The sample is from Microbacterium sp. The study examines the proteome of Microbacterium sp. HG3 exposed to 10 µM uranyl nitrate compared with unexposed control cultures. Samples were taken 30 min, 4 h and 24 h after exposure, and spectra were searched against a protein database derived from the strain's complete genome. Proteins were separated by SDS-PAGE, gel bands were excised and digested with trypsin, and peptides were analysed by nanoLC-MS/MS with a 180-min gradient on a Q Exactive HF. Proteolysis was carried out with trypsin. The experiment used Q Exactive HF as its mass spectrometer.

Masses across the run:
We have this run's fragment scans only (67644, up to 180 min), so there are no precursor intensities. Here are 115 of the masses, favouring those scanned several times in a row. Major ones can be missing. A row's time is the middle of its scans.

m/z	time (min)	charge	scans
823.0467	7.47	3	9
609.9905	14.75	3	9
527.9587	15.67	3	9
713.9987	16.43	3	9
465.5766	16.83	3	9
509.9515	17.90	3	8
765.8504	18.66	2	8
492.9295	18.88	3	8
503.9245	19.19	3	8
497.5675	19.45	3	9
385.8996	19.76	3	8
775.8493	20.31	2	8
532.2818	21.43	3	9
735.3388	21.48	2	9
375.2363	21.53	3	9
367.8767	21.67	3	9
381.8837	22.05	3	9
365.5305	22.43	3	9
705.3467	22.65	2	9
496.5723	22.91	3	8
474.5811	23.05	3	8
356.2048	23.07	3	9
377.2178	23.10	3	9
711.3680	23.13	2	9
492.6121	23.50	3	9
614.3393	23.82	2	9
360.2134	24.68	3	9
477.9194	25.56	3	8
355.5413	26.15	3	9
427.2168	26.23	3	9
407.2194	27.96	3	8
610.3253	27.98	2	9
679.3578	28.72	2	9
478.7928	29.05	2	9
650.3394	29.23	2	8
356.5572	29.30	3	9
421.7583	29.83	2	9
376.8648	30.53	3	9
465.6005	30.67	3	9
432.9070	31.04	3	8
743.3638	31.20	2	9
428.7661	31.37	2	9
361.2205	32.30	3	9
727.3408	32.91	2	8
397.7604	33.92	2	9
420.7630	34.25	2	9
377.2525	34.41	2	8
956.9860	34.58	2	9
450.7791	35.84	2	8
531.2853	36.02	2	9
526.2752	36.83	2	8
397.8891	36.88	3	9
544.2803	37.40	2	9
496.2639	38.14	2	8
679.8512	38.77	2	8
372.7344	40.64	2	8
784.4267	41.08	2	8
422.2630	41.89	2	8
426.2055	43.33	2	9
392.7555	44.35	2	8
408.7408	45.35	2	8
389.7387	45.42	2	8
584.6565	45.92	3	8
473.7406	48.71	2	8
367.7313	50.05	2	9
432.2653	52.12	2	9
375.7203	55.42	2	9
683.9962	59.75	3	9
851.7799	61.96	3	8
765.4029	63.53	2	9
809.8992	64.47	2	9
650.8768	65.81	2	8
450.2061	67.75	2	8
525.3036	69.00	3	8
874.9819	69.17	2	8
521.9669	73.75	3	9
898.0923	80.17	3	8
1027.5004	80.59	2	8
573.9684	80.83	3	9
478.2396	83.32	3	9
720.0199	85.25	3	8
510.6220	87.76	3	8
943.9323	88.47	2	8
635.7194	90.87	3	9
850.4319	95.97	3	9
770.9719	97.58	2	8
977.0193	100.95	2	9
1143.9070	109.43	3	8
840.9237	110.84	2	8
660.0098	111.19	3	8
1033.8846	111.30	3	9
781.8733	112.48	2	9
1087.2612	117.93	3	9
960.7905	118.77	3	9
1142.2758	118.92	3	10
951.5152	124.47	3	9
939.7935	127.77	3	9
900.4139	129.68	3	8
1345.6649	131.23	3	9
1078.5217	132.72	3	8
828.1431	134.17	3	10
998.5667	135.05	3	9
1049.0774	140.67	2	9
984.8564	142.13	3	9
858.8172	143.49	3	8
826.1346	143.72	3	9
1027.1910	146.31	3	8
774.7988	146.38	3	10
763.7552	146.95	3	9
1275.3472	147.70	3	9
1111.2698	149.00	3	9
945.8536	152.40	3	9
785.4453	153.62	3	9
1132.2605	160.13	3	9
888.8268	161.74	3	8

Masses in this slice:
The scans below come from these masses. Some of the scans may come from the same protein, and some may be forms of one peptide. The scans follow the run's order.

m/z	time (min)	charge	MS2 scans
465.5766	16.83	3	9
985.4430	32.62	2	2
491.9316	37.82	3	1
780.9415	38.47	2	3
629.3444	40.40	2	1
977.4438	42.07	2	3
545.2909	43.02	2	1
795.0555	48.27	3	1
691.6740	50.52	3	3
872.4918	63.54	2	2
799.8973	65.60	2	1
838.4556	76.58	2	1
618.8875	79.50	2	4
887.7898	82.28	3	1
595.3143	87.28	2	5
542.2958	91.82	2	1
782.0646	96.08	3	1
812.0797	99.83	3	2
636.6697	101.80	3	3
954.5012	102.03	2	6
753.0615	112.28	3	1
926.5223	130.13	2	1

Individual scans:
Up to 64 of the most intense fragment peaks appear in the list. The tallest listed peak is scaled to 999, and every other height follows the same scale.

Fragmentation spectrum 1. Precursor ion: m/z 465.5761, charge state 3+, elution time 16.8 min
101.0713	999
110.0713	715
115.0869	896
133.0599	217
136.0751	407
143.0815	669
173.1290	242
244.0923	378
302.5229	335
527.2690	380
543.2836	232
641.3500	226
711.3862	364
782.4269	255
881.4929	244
First choice: AAQDQVAALSHQR
Confidence: probable
Fragment assignments: 101.0713 [imm. Q], 110.0713 [imm. H], 115.0869 [a2], 143.0815 [b2], 244.0923 [internal-QD], 527.2690 [y4], 711.3862 [y6], 782.4269 [y7], 881.4929 [y8]

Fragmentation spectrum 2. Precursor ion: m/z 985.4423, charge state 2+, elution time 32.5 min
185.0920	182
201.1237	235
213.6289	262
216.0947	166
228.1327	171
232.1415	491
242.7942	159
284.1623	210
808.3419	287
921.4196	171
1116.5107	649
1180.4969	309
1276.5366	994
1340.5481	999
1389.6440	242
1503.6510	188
First choice: VTTTNIC[Carbamidomethyl]GSDLHM[Oxidation]YEGR
Confidence: probable
Fragment assignments: 201.1237 [b2], 228.1327 [internal-NI], 232.1415 [y2], 284.1623 [b3-18], 808.3419 [y6], 921.4196 [y7], 1116.5107 [y10-64], 1180.4969 [y10], 1276.5366 [y11-64], 1340.5481 [y11]

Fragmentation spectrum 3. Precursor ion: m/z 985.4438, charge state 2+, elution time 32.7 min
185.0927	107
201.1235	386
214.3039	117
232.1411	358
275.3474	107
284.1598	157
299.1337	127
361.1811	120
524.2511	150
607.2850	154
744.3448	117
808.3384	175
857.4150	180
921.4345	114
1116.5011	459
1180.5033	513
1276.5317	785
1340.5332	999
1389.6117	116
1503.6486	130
Same precursor as scan 2 and at about the same time. Recurring here: that scan's b2, y2, y6, y7, y10 and y11.
First choice: VTTTNIC[Carbamidomethyl]GSDLHM[Oxidation]YEGR
Confidence: confident
Fragment assignments: 201.1235 [b2], 232.1411 [y2], 284.1598 [b3-18], 361.1811 [y3], 524.2511 [y4], 607.2850 [y5-64], 744.3448 [y6-64], 808.3384 [y6], 921.4345 [y7], 1116.5011 [y10-64], 1180.5033 [y10], 1276.5317 [y11-64], 1340.5332 [y11], 1389.6117 [y12-64]

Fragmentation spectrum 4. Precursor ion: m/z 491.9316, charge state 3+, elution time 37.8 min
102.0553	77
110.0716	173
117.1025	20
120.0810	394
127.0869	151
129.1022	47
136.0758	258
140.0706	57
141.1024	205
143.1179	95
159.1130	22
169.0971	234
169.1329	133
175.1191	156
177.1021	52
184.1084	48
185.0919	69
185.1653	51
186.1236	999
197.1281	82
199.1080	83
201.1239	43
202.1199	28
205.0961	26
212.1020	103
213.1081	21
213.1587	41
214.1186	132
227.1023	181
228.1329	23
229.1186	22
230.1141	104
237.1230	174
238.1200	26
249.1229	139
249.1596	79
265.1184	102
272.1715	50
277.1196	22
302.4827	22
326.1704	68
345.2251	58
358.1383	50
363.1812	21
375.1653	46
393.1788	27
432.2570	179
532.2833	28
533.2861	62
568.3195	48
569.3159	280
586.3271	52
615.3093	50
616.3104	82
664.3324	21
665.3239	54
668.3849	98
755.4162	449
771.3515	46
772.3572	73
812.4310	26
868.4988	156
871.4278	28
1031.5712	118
First choice: NVQTYISVHSGLR
Confidence: confident
Fragment assignments: 110.0716 [imm. H], 136.0758 [imm. Y], 175.1191 [y1], 186.1236 [a2], 201.1239 [internal-IS], 202.1199 [internal-QT-28], 212.1020 [internal-QT-18], 214.1186 [b2], 228.1329 [internal-VQ], 230.1141 [internal-QT], 237.1230 [internal-TY-28], 265.1184 [internal-TY], 345.2251 [y3], 375.1653 [internal-QTY-18], 393.1788 [internal-QTY], 432.2570 [y4], 569.3159 [y5], 668.3849 [y6], 755.4162 [y7], 868.4988 [y8], 1031.5712 [y9]

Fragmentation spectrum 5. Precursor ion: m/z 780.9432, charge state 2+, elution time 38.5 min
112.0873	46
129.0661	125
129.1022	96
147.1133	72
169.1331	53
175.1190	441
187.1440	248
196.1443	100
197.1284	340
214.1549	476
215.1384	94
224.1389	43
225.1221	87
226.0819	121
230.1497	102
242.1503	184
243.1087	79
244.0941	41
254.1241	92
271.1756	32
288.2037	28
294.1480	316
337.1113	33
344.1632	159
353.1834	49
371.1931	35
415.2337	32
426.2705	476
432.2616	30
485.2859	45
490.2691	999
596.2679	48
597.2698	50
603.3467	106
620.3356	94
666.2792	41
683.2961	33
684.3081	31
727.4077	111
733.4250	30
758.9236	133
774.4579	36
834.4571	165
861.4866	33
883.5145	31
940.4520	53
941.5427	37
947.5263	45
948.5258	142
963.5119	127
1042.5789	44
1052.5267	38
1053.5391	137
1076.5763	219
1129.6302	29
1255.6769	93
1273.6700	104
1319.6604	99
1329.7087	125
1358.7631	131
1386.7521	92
First choice: TINRLETITSGSIR
Confidence: confident
Fragment assignments: 112.0873 [imm. R-17], 175.1190 [y1], 187.1440 [a2], 197.1284 [b2-18], 215.1384 [b2], 271.1756 [y2-17], 288.2037 [y2], 415.2337 [y4-17], 432.2616 [y4], 485.2859 [b4], 620.3356 [y6], 727.4077 [b6], 733.4250 [y7], 834.4571 [y8], 941.5427 [b8], 963.5119 [y9], 1042.5789 [b9], 1076.5763 [y10], 1129.6302 [b10], 1255.6769 [b12-18], 1273.6700 [b12], 1329.7087 [y12-17], 1358.7631 [a13], 1386.7521 [b13]

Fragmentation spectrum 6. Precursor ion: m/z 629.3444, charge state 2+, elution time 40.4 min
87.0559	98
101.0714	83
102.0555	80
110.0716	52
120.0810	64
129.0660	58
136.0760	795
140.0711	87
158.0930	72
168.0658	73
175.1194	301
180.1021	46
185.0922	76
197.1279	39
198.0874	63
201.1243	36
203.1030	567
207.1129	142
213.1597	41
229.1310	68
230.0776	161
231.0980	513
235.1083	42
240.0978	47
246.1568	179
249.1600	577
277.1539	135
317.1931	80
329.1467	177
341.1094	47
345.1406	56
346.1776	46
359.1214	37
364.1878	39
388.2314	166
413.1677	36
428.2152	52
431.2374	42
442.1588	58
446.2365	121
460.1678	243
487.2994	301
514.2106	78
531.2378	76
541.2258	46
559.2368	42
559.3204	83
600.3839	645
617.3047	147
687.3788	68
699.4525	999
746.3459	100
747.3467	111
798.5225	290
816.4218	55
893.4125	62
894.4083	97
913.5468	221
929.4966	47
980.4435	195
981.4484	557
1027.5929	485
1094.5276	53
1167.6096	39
First choice: TENDVVIVAAAR
Confidence: confident
Fragment assignments: 87.0559 [imm. N], 102.0555 [imm. E], 158.0930 [y1-17], 175.1194 [y1], 203.1030 [a2], 213.1597 [internal-VI], 229.1310 [y2-17], 230.0776 [internal-ND], 231.0980 [b2], 246.1568 [y2], 317.1931 [y3], 329.1467 [internal-NDV], 341.1094 [internal-END-18], 345.1406 [b3], 359.1214 [internal-END], 388.2314 [y4], 428.2152 [internal-NDVV], 442.1588 [b4-18], 460.1678 [b4], 487.2994 [y5], 531.2378 [a5], 541.2258 [b5-18], 559.2368 [b5], 600.3839 [y6], 699.4525 [y7], 798.5225 [y8], 913.5468 [y9], 1027.5929 [y10]
Likely also present: YLSFEGENAAR [z=2] - 277.1539 [b2], 364.1878 [b3], 431.2374 [y4], 617.3047 [y6], 746.3459 [y7], 893.4125 [y8], 980.4435 [y9]

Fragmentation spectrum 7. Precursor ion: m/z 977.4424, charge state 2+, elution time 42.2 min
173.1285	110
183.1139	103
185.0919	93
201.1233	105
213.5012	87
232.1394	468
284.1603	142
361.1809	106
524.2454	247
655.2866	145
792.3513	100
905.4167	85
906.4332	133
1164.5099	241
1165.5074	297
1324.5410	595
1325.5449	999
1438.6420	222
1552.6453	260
Compared with scan 2, this peptide measures about 16.00 Da lighter. The peaks in common include that scan's b2 and y2. Moved by the same mass: scan 2's y6 to 792.3513, y10 to 1164.5099, y11 to 1324.5410.
First choice: VTTTNIC[Carbamidomethyl]GSDLHMYEGR
Confidence: confident
Fragment assignments: 173.1285 [a2], 183.1139 [b2-18], 201.1233 [b2], 232.1394 [y2], 284.1603 [b3-18], 361.1809 [y3], 524.2454 [y4], 655.2866 [y5], 792.3513 [y6], 1164.5099 [y10], 1165.5074 [y10 13C], 1324.5410 [y11]

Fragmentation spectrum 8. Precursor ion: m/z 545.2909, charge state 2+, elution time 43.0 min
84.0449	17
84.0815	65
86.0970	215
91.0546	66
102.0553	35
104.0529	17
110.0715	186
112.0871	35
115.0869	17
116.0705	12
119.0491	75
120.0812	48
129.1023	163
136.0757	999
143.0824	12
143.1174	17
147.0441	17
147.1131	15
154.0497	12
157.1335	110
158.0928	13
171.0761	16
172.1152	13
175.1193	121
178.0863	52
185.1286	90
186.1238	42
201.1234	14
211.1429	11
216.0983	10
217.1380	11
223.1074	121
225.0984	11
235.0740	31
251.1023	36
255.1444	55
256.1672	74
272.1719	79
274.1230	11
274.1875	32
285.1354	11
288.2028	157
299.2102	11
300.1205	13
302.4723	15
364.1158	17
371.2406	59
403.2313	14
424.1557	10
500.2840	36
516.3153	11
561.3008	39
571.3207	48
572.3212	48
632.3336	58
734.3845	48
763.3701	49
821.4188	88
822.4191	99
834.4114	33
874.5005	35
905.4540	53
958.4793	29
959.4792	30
First choice: ALAAMAASDLR
Confidence: confident
Fragment assignments: 86.0970 [imm. L/I], 104.0529 [imm. M], 112.0871 [imm. R-17], 157.1335 [a2], 158.0928 [y1-17], 175.1193 [y1], 185.1286 [b2], 256.1672 [b3], 274.1230 [internal-AAM], 288.2028 [y2], 403.2313 [y3], 561.3008 [y5], 632.3336 [y6], 763.3701 [y7], 834.4114 [y8], 905.4540 [y9]

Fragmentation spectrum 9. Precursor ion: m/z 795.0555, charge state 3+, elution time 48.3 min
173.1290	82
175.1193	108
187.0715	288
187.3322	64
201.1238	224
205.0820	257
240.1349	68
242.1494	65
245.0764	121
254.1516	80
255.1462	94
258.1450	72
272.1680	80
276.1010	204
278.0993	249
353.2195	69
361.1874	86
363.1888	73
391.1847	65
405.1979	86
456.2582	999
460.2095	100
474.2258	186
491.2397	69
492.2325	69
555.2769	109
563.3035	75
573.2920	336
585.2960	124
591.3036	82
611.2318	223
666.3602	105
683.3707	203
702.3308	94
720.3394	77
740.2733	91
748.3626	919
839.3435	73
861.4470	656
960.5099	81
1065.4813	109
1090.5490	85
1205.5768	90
First choice: EKGVTPAPPDDADEVIYEPSPR at M+1
Confidence: probable
Fragment assignments: 173.1290 [internal-VT-28], 175.1193 [y1], 187.0715 [internal-DA], 201.1238 [internal-VT], 240.1349 [b2-18], 245.0764 [internal-DE], 255.1462 [y2-17], 258.1450 [b2], 272.1680 [y2], 456.2582 [y4], 585.2960 [y5], 611.2318 [internal-PPDDAD], 683.3707 [b7], 748.3626 [y6], 861.4470 [y7], 960.5099 [y8]

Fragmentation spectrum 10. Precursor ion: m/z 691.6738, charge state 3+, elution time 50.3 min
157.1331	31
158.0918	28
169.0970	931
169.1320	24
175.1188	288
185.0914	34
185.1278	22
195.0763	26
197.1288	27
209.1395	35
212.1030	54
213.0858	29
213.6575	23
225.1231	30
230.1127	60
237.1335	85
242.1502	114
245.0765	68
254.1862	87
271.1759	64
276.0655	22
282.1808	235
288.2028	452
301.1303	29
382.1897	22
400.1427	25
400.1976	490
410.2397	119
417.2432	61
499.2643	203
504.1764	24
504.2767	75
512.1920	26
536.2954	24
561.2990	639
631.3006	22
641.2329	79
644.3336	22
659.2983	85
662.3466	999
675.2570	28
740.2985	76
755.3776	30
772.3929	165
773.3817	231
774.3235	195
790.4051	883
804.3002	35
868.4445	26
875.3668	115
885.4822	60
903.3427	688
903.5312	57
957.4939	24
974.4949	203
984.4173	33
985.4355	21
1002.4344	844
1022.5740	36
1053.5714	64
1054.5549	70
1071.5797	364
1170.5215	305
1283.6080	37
First choice: VYHVC[Carbamidomethyl]DEVPAIQTGSEIR
Confidence: confident
Fragment assignments: 157.1331 [internal-AI-28], 158.0918 [y1-17], 169.0970 [internal-PA], 169.1320 [internal-VP-28], 175.1188 [y1], 185.1278 [internal-AI], 197.1288 [internal-VP], 209.1395 [internal-HV-28], 212.1030 [internal-QT-18], 230.1127 [internal-QT], 237.1335 [internal-HV], 242.1502 [internal-IQ], 245.0765 [internal-DE], 271.1759 [y2-17], 276.0655 [internal-C[Carbamidomethyl]D], 282.1808 [internal-PAI], 288.2028 [y2], 301.1303 [internal-YH], 382.1897 [b3-18], 400.1976 [b3], 410.2397 [internal-PAIQ], 417.2432 [y3], 499.2643 [b4], 504.1764 [internal-VC[Carbamidomethyl]DE], 504.2767 [y4], 512.1920 [internal-HVC[Carbamidomethyl]D], 536.2954 [y10(2+)], 561.2990 [y5], 631.3006 [a5], 644.3336 [y6-18], 659.2983 [b5], 662.3466 [y6], 772.3929 [y7-18], 773.3817 [y7-17], 774.3235 [b6], 790.4051 [y7], 885.4822 [y8-18], 957.4939 [y9-17], 984.4173 [b8-18], 1002.4344 [b8], 1053.5714 [y10-18], 1054.5549 [y10-17], 1071.5797 [y10], 1170.5215 [b10], 1283.6080 [b11]

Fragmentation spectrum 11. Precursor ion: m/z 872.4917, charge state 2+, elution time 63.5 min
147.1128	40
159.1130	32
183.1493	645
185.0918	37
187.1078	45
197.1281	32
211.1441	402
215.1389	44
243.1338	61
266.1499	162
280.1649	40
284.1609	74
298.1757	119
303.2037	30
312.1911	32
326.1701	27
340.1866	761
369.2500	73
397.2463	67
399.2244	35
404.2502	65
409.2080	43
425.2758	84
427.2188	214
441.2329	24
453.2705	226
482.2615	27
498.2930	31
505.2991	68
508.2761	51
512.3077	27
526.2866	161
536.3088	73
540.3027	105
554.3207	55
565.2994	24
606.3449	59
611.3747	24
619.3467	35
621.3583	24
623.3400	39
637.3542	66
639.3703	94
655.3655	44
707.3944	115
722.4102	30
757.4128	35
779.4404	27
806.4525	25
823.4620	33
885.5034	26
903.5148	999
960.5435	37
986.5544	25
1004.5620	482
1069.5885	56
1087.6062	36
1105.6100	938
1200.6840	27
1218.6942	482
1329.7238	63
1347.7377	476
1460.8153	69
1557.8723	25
First choice: VSPIEITTPVTTTTGVK
Confidence: confident
Fragment assignments: 147.1128 [y1], 159.1130 [a2], 183.1493 [internal-PI-28], 185.0918 [internal-SP], 187.1078 [b2], 197.1281 [internal-PV], 211.1441 [internal-PI], 215.1389 [internal-IT], 243.1338 [internal-IE], 266.1499 [b3-18], 280.1649 [internal-SPI-18], 284.1609 [b3], 298.1757 [internal-SPI], 303.2037 [y3], 340.1866 [internal-PIE], 369.2500 [a4], 397.2463 [b4], 399.2244 [internal-TTPV], 404.2502 [y4], 427.2188 [internal-SPIE], 453.2705 [internal-PIEI], 498.2930 [a5], 505.2991 [y5], 508.2761 [b5-18], 526.2866 [b5], 554.3207 [internal-PIEIT], 606.3449 [y6], 611.3747 [a6], 621.3583 [b6-18], 639.3703 [b6], 655.3655 [internal-PIEITT], 707.3944 [y7], 722.4102 [b7-18], 779.4404 [y15(2+)], 823.4620 [b8-18], 885.5034 [y9-18], 903.5148 [y9], 986.5544 [y10-18], 1004.5620 [y10], 1087.6062 [y11-18], 1105.6100 [y11], 1200.6840 [y12-18], 1218.6942 [y12], 1329.7238 [y13-18], 1347.7377 [y13], 1460.8153 [y14], 1557.8723 [y15]

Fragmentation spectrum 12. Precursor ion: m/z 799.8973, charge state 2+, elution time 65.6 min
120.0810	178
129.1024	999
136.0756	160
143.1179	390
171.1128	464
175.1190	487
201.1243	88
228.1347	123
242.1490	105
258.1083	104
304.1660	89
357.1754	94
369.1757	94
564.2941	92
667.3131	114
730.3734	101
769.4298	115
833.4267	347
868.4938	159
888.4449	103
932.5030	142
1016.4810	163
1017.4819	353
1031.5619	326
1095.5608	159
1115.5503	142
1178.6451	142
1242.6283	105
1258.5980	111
First choice: VAGEFYVNAINVM[Oxidation]R
Confidence: probable
Fragment assignments: 120.0810 [imm. F], 136.0756 [imm. Y], 143.1179 [a2], 171.1128 [b2], 175.1190 [y1], 228.1347 [b3], 258.1083 [internal-AGE], 357.1754 [b4], 667.3131 [b6], 769.4298 [y7-64], 833.4267 [y7], 868.4938 [y8-64], 932.5030 [y8], 1031.5619 [y9-64], 1095.5608 [y9], 1242.6283 [y10]

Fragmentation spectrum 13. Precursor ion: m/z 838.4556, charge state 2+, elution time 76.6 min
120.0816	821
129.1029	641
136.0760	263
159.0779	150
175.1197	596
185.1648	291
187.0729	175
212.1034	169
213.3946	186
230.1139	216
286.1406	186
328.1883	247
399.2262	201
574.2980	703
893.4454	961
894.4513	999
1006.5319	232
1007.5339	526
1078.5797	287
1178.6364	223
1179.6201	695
First choice: VLDAVTALGYVPSGSAR
Confidence: probable
Fragment assignments: 136.0760 [imm. Y], 159.0779 [internal-SA], 175.1197 [y1], 185.1648 [a2], 187.0729 [internal-DA], 286.1406 [internal-DAV], 328.1883 [b3], 399.2262 [b4], 574.2980 [y6], 893.4454 [y9], 894.4513 [y9 13C], 1006.5319 [y10]

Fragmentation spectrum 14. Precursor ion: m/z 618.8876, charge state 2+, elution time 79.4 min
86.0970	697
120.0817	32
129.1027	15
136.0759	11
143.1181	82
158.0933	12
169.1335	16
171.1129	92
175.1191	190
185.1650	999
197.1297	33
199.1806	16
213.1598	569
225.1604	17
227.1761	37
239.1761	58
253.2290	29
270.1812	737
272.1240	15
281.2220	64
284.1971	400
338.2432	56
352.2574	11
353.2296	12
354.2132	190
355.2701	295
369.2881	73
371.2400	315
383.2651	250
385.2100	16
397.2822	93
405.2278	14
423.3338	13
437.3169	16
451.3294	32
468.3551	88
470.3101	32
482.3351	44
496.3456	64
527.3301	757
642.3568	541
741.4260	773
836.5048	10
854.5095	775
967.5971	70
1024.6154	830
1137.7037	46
First choice: VLGLLVDGVPVR
Confidence: confident
Fragment assignments: 86.0970 [imm. L/I], 143.1181 [internal-LG-28], 158.0933 [y1-17], 169.1335 [internal-VP-28], 171.1129 [internal-LG], 175.1191 [y1], 185.1650 [a2], 197.1297 [internal-VP], 199.1806 [internal-LL-28], 213.1598 [b2], 227.1761 [internal-LL], 270.1812 [b3], 272.1240 [internal-VDG], 284.1971 [internal-LGL], 353.2296 [y3-18], 354.2132 [y3-17], 355.2701 [a4], 371.2400 [y3], 383.2651 [b4], 385.2100 [internal-LVDG], 397.2822 [internal-LGLL], 468.3551 [a5], 470.3101 [y4], 496.3456 [b5], 527.3301 [y5], 642.3568 [y6], 741.4260 [y7], 836.5048 [y8-18], 854.5095 [y8], 967.5971 [y9], 1024.6154 [y10], 1137.7037 [y11]

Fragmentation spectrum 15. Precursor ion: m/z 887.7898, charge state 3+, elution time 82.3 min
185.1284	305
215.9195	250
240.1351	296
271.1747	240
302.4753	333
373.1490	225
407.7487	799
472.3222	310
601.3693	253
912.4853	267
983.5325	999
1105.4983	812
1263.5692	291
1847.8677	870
First choice: GLSADGEGRFDSAIATLADGRELAIR
Confidence: possible
Fragment assignments: 185.1284 [internal-AI], 240.1351 [b3-18], 271.1747 [y2-17], 407.7487 [y7(2+)], 472.3222 [y4], 601.3693 [y5], 912.4853 [y8-17], 983.5325 [y9-17], 1105.4983 [b11], 1263.5692 [b13], 1847.8677 [b19]

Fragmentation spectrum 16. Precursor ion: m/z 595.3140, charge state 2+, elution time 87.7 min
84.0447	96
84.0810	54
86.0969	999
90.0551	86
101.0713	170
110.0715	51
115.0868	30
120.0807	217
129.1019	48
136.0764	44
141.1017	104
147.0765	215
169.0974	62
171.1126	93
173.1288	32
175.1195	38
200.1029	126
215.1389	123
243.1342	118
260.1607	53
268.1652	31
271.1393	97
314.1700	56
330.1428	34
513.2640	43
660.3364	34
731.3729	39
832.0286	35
First choice: LEAAQFAAQLGA
Confidence: confident
Fragment assignments: 84.0447 [imm. E-18], 86.0969 [imm. L/I], 90.0551 [y1], 101.0713 [imm. Q], 120.0807 [imm. F], 147.0765 [y2], 171.1126 [internal-LG], 200.1029 [internal-AQ], 215.1389 [a2], 243.1342 [b2], 260.1607 [y3], 271.1393 [internal-AAQ], 314.1700 [b3], 513.2640 [b5], 660.3364 [b6], 731.3729 [b7]

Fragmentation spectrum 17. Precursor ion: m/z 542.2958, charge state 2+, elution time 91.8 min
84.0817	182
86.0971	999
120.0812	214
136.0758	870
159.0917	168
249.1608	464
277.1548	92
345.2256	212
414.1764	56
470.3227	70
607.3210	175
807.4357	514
First choice: YLSLFDLGR
Confidence: probable
Fragment assignments: 86.0971 [imm. L/I], 120.0812 [imm. F], 136.0758 [imm. Y], 249.1608 [a2], 277.1548 [b2], 345.2256 [y3], 607.3210 [y5], 807.4357 [y7]

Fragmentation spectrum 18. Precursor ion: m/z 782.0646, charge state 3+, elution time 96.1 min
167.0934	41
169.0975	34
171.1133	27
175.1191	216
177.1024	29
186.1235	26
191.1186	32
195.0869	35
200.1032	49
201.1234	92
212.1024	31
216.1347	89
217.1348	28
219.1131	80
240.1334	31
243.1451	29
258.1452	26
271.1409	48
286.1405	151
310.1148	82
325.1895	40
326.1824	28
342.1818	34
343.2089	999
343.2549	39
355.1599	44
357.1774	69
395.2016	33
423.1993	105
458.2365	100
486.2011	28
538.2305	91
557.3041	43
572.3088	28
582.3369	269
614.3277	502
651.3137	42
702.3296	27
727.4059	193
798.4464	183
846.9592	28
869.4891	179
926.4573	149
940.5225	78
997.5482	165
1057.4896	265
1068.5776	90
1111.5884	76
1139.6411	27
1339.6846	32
First choice: DGLASKPAADMFAAGAAALGVDPAR at M+1
Confidence: confident
Fragment assignments: 169.0975 [internal-PA], 171.1133 [internal-GL], 175.1191 [y1], 191.1186 [internal-FA-28], 200.1032 [internal-AAG], 216.1347 [internal-SK], 219.1131 [internal-FA], 240.1334 [internal-PAA], 258.1452 [a3], 271.1409 [internal-AAGA], 286.1405 [b3], 326.1824 [y3-17], 343.2089 [y3], 355.1599 [internal-PAAD], 357.1774 [b4], 458.2365 [y4], 486.2011 [internal-PAADM], 557.3041 [y5], 572.3088 [b6], 614.3277 [y6], 702.3296 [b15(2+)], 727.4059 [y7], 798.4464 [y8], 869.4891 [y9], 926.4573 [b10], 940.5225 [y10], 997.5482 [y11], 1057.4896 [b11], 1068.5776 [y12]

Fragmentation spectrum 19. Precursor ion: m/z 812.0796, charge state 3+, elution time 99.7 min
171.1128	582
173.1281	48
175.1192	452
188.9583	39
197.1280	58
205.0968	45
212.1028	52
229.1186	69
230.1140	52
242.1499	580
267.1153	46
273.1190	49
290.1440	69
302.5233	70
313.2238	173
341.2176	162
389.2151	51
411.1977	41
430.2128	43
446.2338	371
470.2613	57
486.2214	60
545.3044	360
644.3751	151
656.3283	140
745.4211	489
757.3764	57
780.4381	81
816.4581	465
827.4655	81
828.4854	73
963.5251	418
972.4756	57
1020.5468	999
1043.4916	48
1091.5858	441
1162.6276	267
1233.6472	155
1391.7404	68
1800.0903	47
First choice: AVAVEDATSGAASAAAAGFATVVGVDR
Confidence: confident
Fragment assignments: 171.1128 [b2], 175.1192 [y1], 205.0968 [internal-GF], 212.1028 [internal-AAS-18], 229.1186 [internal-VE], 230.1140 [internal-AAS], 242.1499 [b3], 273.1190 [y2-17], 290.1440 [y2], 313.2238 [a4], 341.2176 [b4], 389.2151 [y3], 446.2338 [y4], 470.2613 [b5], 545.3044 [y5], 644.3751 [y6], 656.3283 [b7], 745.4211 [y7], 757.3764 [b8], 816.4581 [y8], 963.5251 [y9], 972.4756 [b11], 1020.5468 [y10], 1043.4916 [b12], 1091.5858 [y11], 1162.6276 [y12], 1233.6472 [y13], 1391.7404 [y15]

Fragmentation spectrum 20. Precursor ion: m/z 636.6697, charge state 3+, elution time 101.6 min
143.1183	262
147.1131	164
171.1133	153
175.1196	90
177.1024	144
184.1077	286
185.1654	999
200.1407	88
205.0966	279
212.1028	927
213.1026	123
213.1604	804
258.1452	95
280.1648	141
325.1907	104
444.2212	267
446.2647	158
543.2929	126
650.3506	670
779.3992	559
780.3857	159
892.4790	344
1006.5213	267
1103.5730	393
First choice: VLMSVGFAPNIEGFGLEK
Confidence: probable
Fragment assignments: 143.1183 [internal-GL-28], 147.1131 [y1], 171.1133 [internal-GL], 177.1024 [internal-GF-28], 184.1077 [internal-PN-28], 185.1654 [a2], 205.0966 [internal-GF], 212.1028 [internal-PN], 213.1604 [b2], 258.1452 [y2-18], 446.2647 [y4], 543.2929 [y10-18(2+)], 650.3506 [y6], 779.3992 [y7], 892.4790 [y8], 1006.5213 [y9], 1103.5730 [y10]

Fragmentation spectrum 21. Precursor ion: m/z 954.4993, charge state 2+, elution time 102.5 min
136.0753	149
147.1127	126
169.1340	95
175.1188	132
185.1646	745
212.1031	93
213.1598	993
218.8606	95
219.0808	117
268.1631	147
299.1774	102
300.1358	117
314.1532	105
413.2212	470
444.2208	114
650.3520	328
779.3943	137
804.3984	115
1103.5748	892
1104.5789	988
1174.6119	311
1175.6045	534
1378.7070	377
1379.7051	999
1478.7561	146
Same neutral mass as scan 20, in a different charge state. The peaks in common include that scan's b2, y1, y6, y7 and y10.
First choice: VLMSVGFAPNIEGFGLEK
Confidence: probable
Fragment assignments: 147.1127 [y1], 185.1646 [a2], 212.1031 [internal-PN], 213.1598 [b2], 219.0808 [internal-MS], 413.2212 [b4-18], 650.3520 [y6], 779.3943 [y7], 1103.5748 [y10], 1104.5789 [y10 13C], 1174.6119 [y11], 1378.7070 [y13]

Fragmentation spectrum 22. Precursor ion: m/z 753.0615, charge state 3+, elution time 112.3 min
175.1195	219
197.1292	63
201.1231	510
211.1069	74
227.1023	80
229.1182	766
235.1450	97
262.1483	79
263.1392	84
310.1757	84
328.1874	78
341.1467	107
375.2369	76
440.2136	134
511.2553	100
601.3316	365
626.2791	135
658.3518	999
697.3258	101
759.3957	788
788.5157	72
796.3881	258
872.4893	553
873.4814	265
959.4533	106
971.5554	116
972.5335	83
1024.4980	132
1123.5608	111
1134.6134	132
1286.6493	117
First choice: EVVPENVADAVYVLTGPELSR
Confidence: confident
Fragment assignments: 175.1195 [y1], 197.1292 [internal-VP], 201.1231 [a2], 211.1069 [b2-18], 227.1023 [internal-PE], 229.1182 [b2], 235.1450 [internal-VY-28], 262.1483 [y2], 263.1392 [internal-VY], 310.1757 [b3-18], 328.1874 [b3], 341.1467 [internal-PEN], 375.2369 [y3], 440.2136 [internal-VPEN], 511.2553 [internal-PENVA], 601.3316 [y5], 626.2791 [internal-PENVAD], 658.3518 [y6], 759.3957 [y7], 872.4893 [y8], 971.5554 [y9], 1024.4980 [b10], 1123.5608 [b11], 1134.6134 [y10], 1286.6493 [b12]

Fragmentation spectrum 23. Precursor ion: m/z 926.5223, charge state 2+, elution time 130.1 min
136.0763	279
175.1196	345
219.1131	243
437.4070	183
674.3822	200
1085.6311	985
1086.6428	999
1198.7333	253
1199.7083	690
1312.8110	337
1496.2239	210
First choice: AFSSFLLGQLLLESAVR at M+1
Confidence: probable
Fragment assignments: 175.1196 [y1], 219.1131 [b2], 674.3822 [y6], 1085.6311 [y10], 1086.6428 [y10 13C], 1198.7333 [y11]

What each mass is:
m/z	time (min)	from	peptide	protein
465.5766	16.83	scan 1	AAQDQVAALSHQR	-
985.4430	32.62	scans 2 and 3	VTTTNIC[Carbamidomethyl]GSDLHM[Oxidation]YEGR	-
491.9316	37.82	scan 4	NVQTYISVHSGLR	-
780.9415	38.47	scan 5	TINRLETITSGSIR	-
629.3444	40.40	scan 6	TENDVVIVAAAR	Probable acetyl-CoA acetyltransferase (A0A4Y4BBD5)
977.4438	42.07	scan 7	VTTTNIC[Carbamidomethyl]GSDLHMYEGR	-
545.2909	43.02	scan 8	ALAAMAASDLR	-
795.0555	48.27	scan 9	EKGVTPAPPDDADEVIYEPSPR at M+1	-
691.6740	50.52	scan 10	VYHVC[Carbamidomethyl]DEVPAIQTGSEIR	-
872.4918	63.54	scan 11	VSPIEITTPVTTTTGVK	-
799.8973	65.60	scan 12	VAGEFYVNAINVM[Oxidation]R	Short-chain dehydrogenase (A0A147F878)
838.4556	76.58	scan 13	VLDAVTALGYVPSGSAR	-
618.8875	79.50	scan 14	VLGLLVDGVPVR	-
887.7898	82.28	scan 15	GLSADGEGRFDSAIATLADGRELAIR (uncertain)	-
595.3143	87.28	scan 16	LEAAQFAAQLGA	-
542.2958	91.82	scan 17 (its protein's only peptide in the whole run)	YLSLFDLGR	4-hydroxybenzoyl-CoA thioesterase (A0A2T7WAJ6) (rests on one peptide)
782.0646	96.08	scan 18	DGLASKPAADMFAAGAAALGVDPAR at M+1	HAD-IA family hydrolase (A0ACD4B438)
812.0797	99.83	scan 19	AVAVEDATSGAASAAAAGFATVVGVDR	HAD-IA family hydrolase (A0ACD4B438)
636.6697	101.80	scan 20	VLMSVGFAPNIEGFGLEK	-
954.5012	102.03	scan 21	VLMSVGFAPNIEGFGLEK	-
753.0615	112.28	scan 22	EVVPENVADAVYVLTGPELSR	Short-chain dehydrogenase (A0A147F878)
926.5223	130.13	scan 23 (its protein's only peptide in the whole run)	AFSSFLLGQLLLESAVR at M+1	Tetracycline repressor TetR C-terminal domain-containing protein (A0A4Y4B9Q7) (rests on one peptide)

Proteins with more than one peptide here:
- Scans 12 and 22: 2 peptides of Short-chain dehydrogenase (RSA3_08345, A0A147F878, Microbacterium testaceum). These scans cover residues 366-379 and 640-660 of its 678 residues.
- Scans 18 and 19: 2 peptides of HAD-IA family hydrolase (NMQ05_13990, A0ACD4B438, Microbacterium maritypicum). These scans cover residues 167-218 of its 252 residues.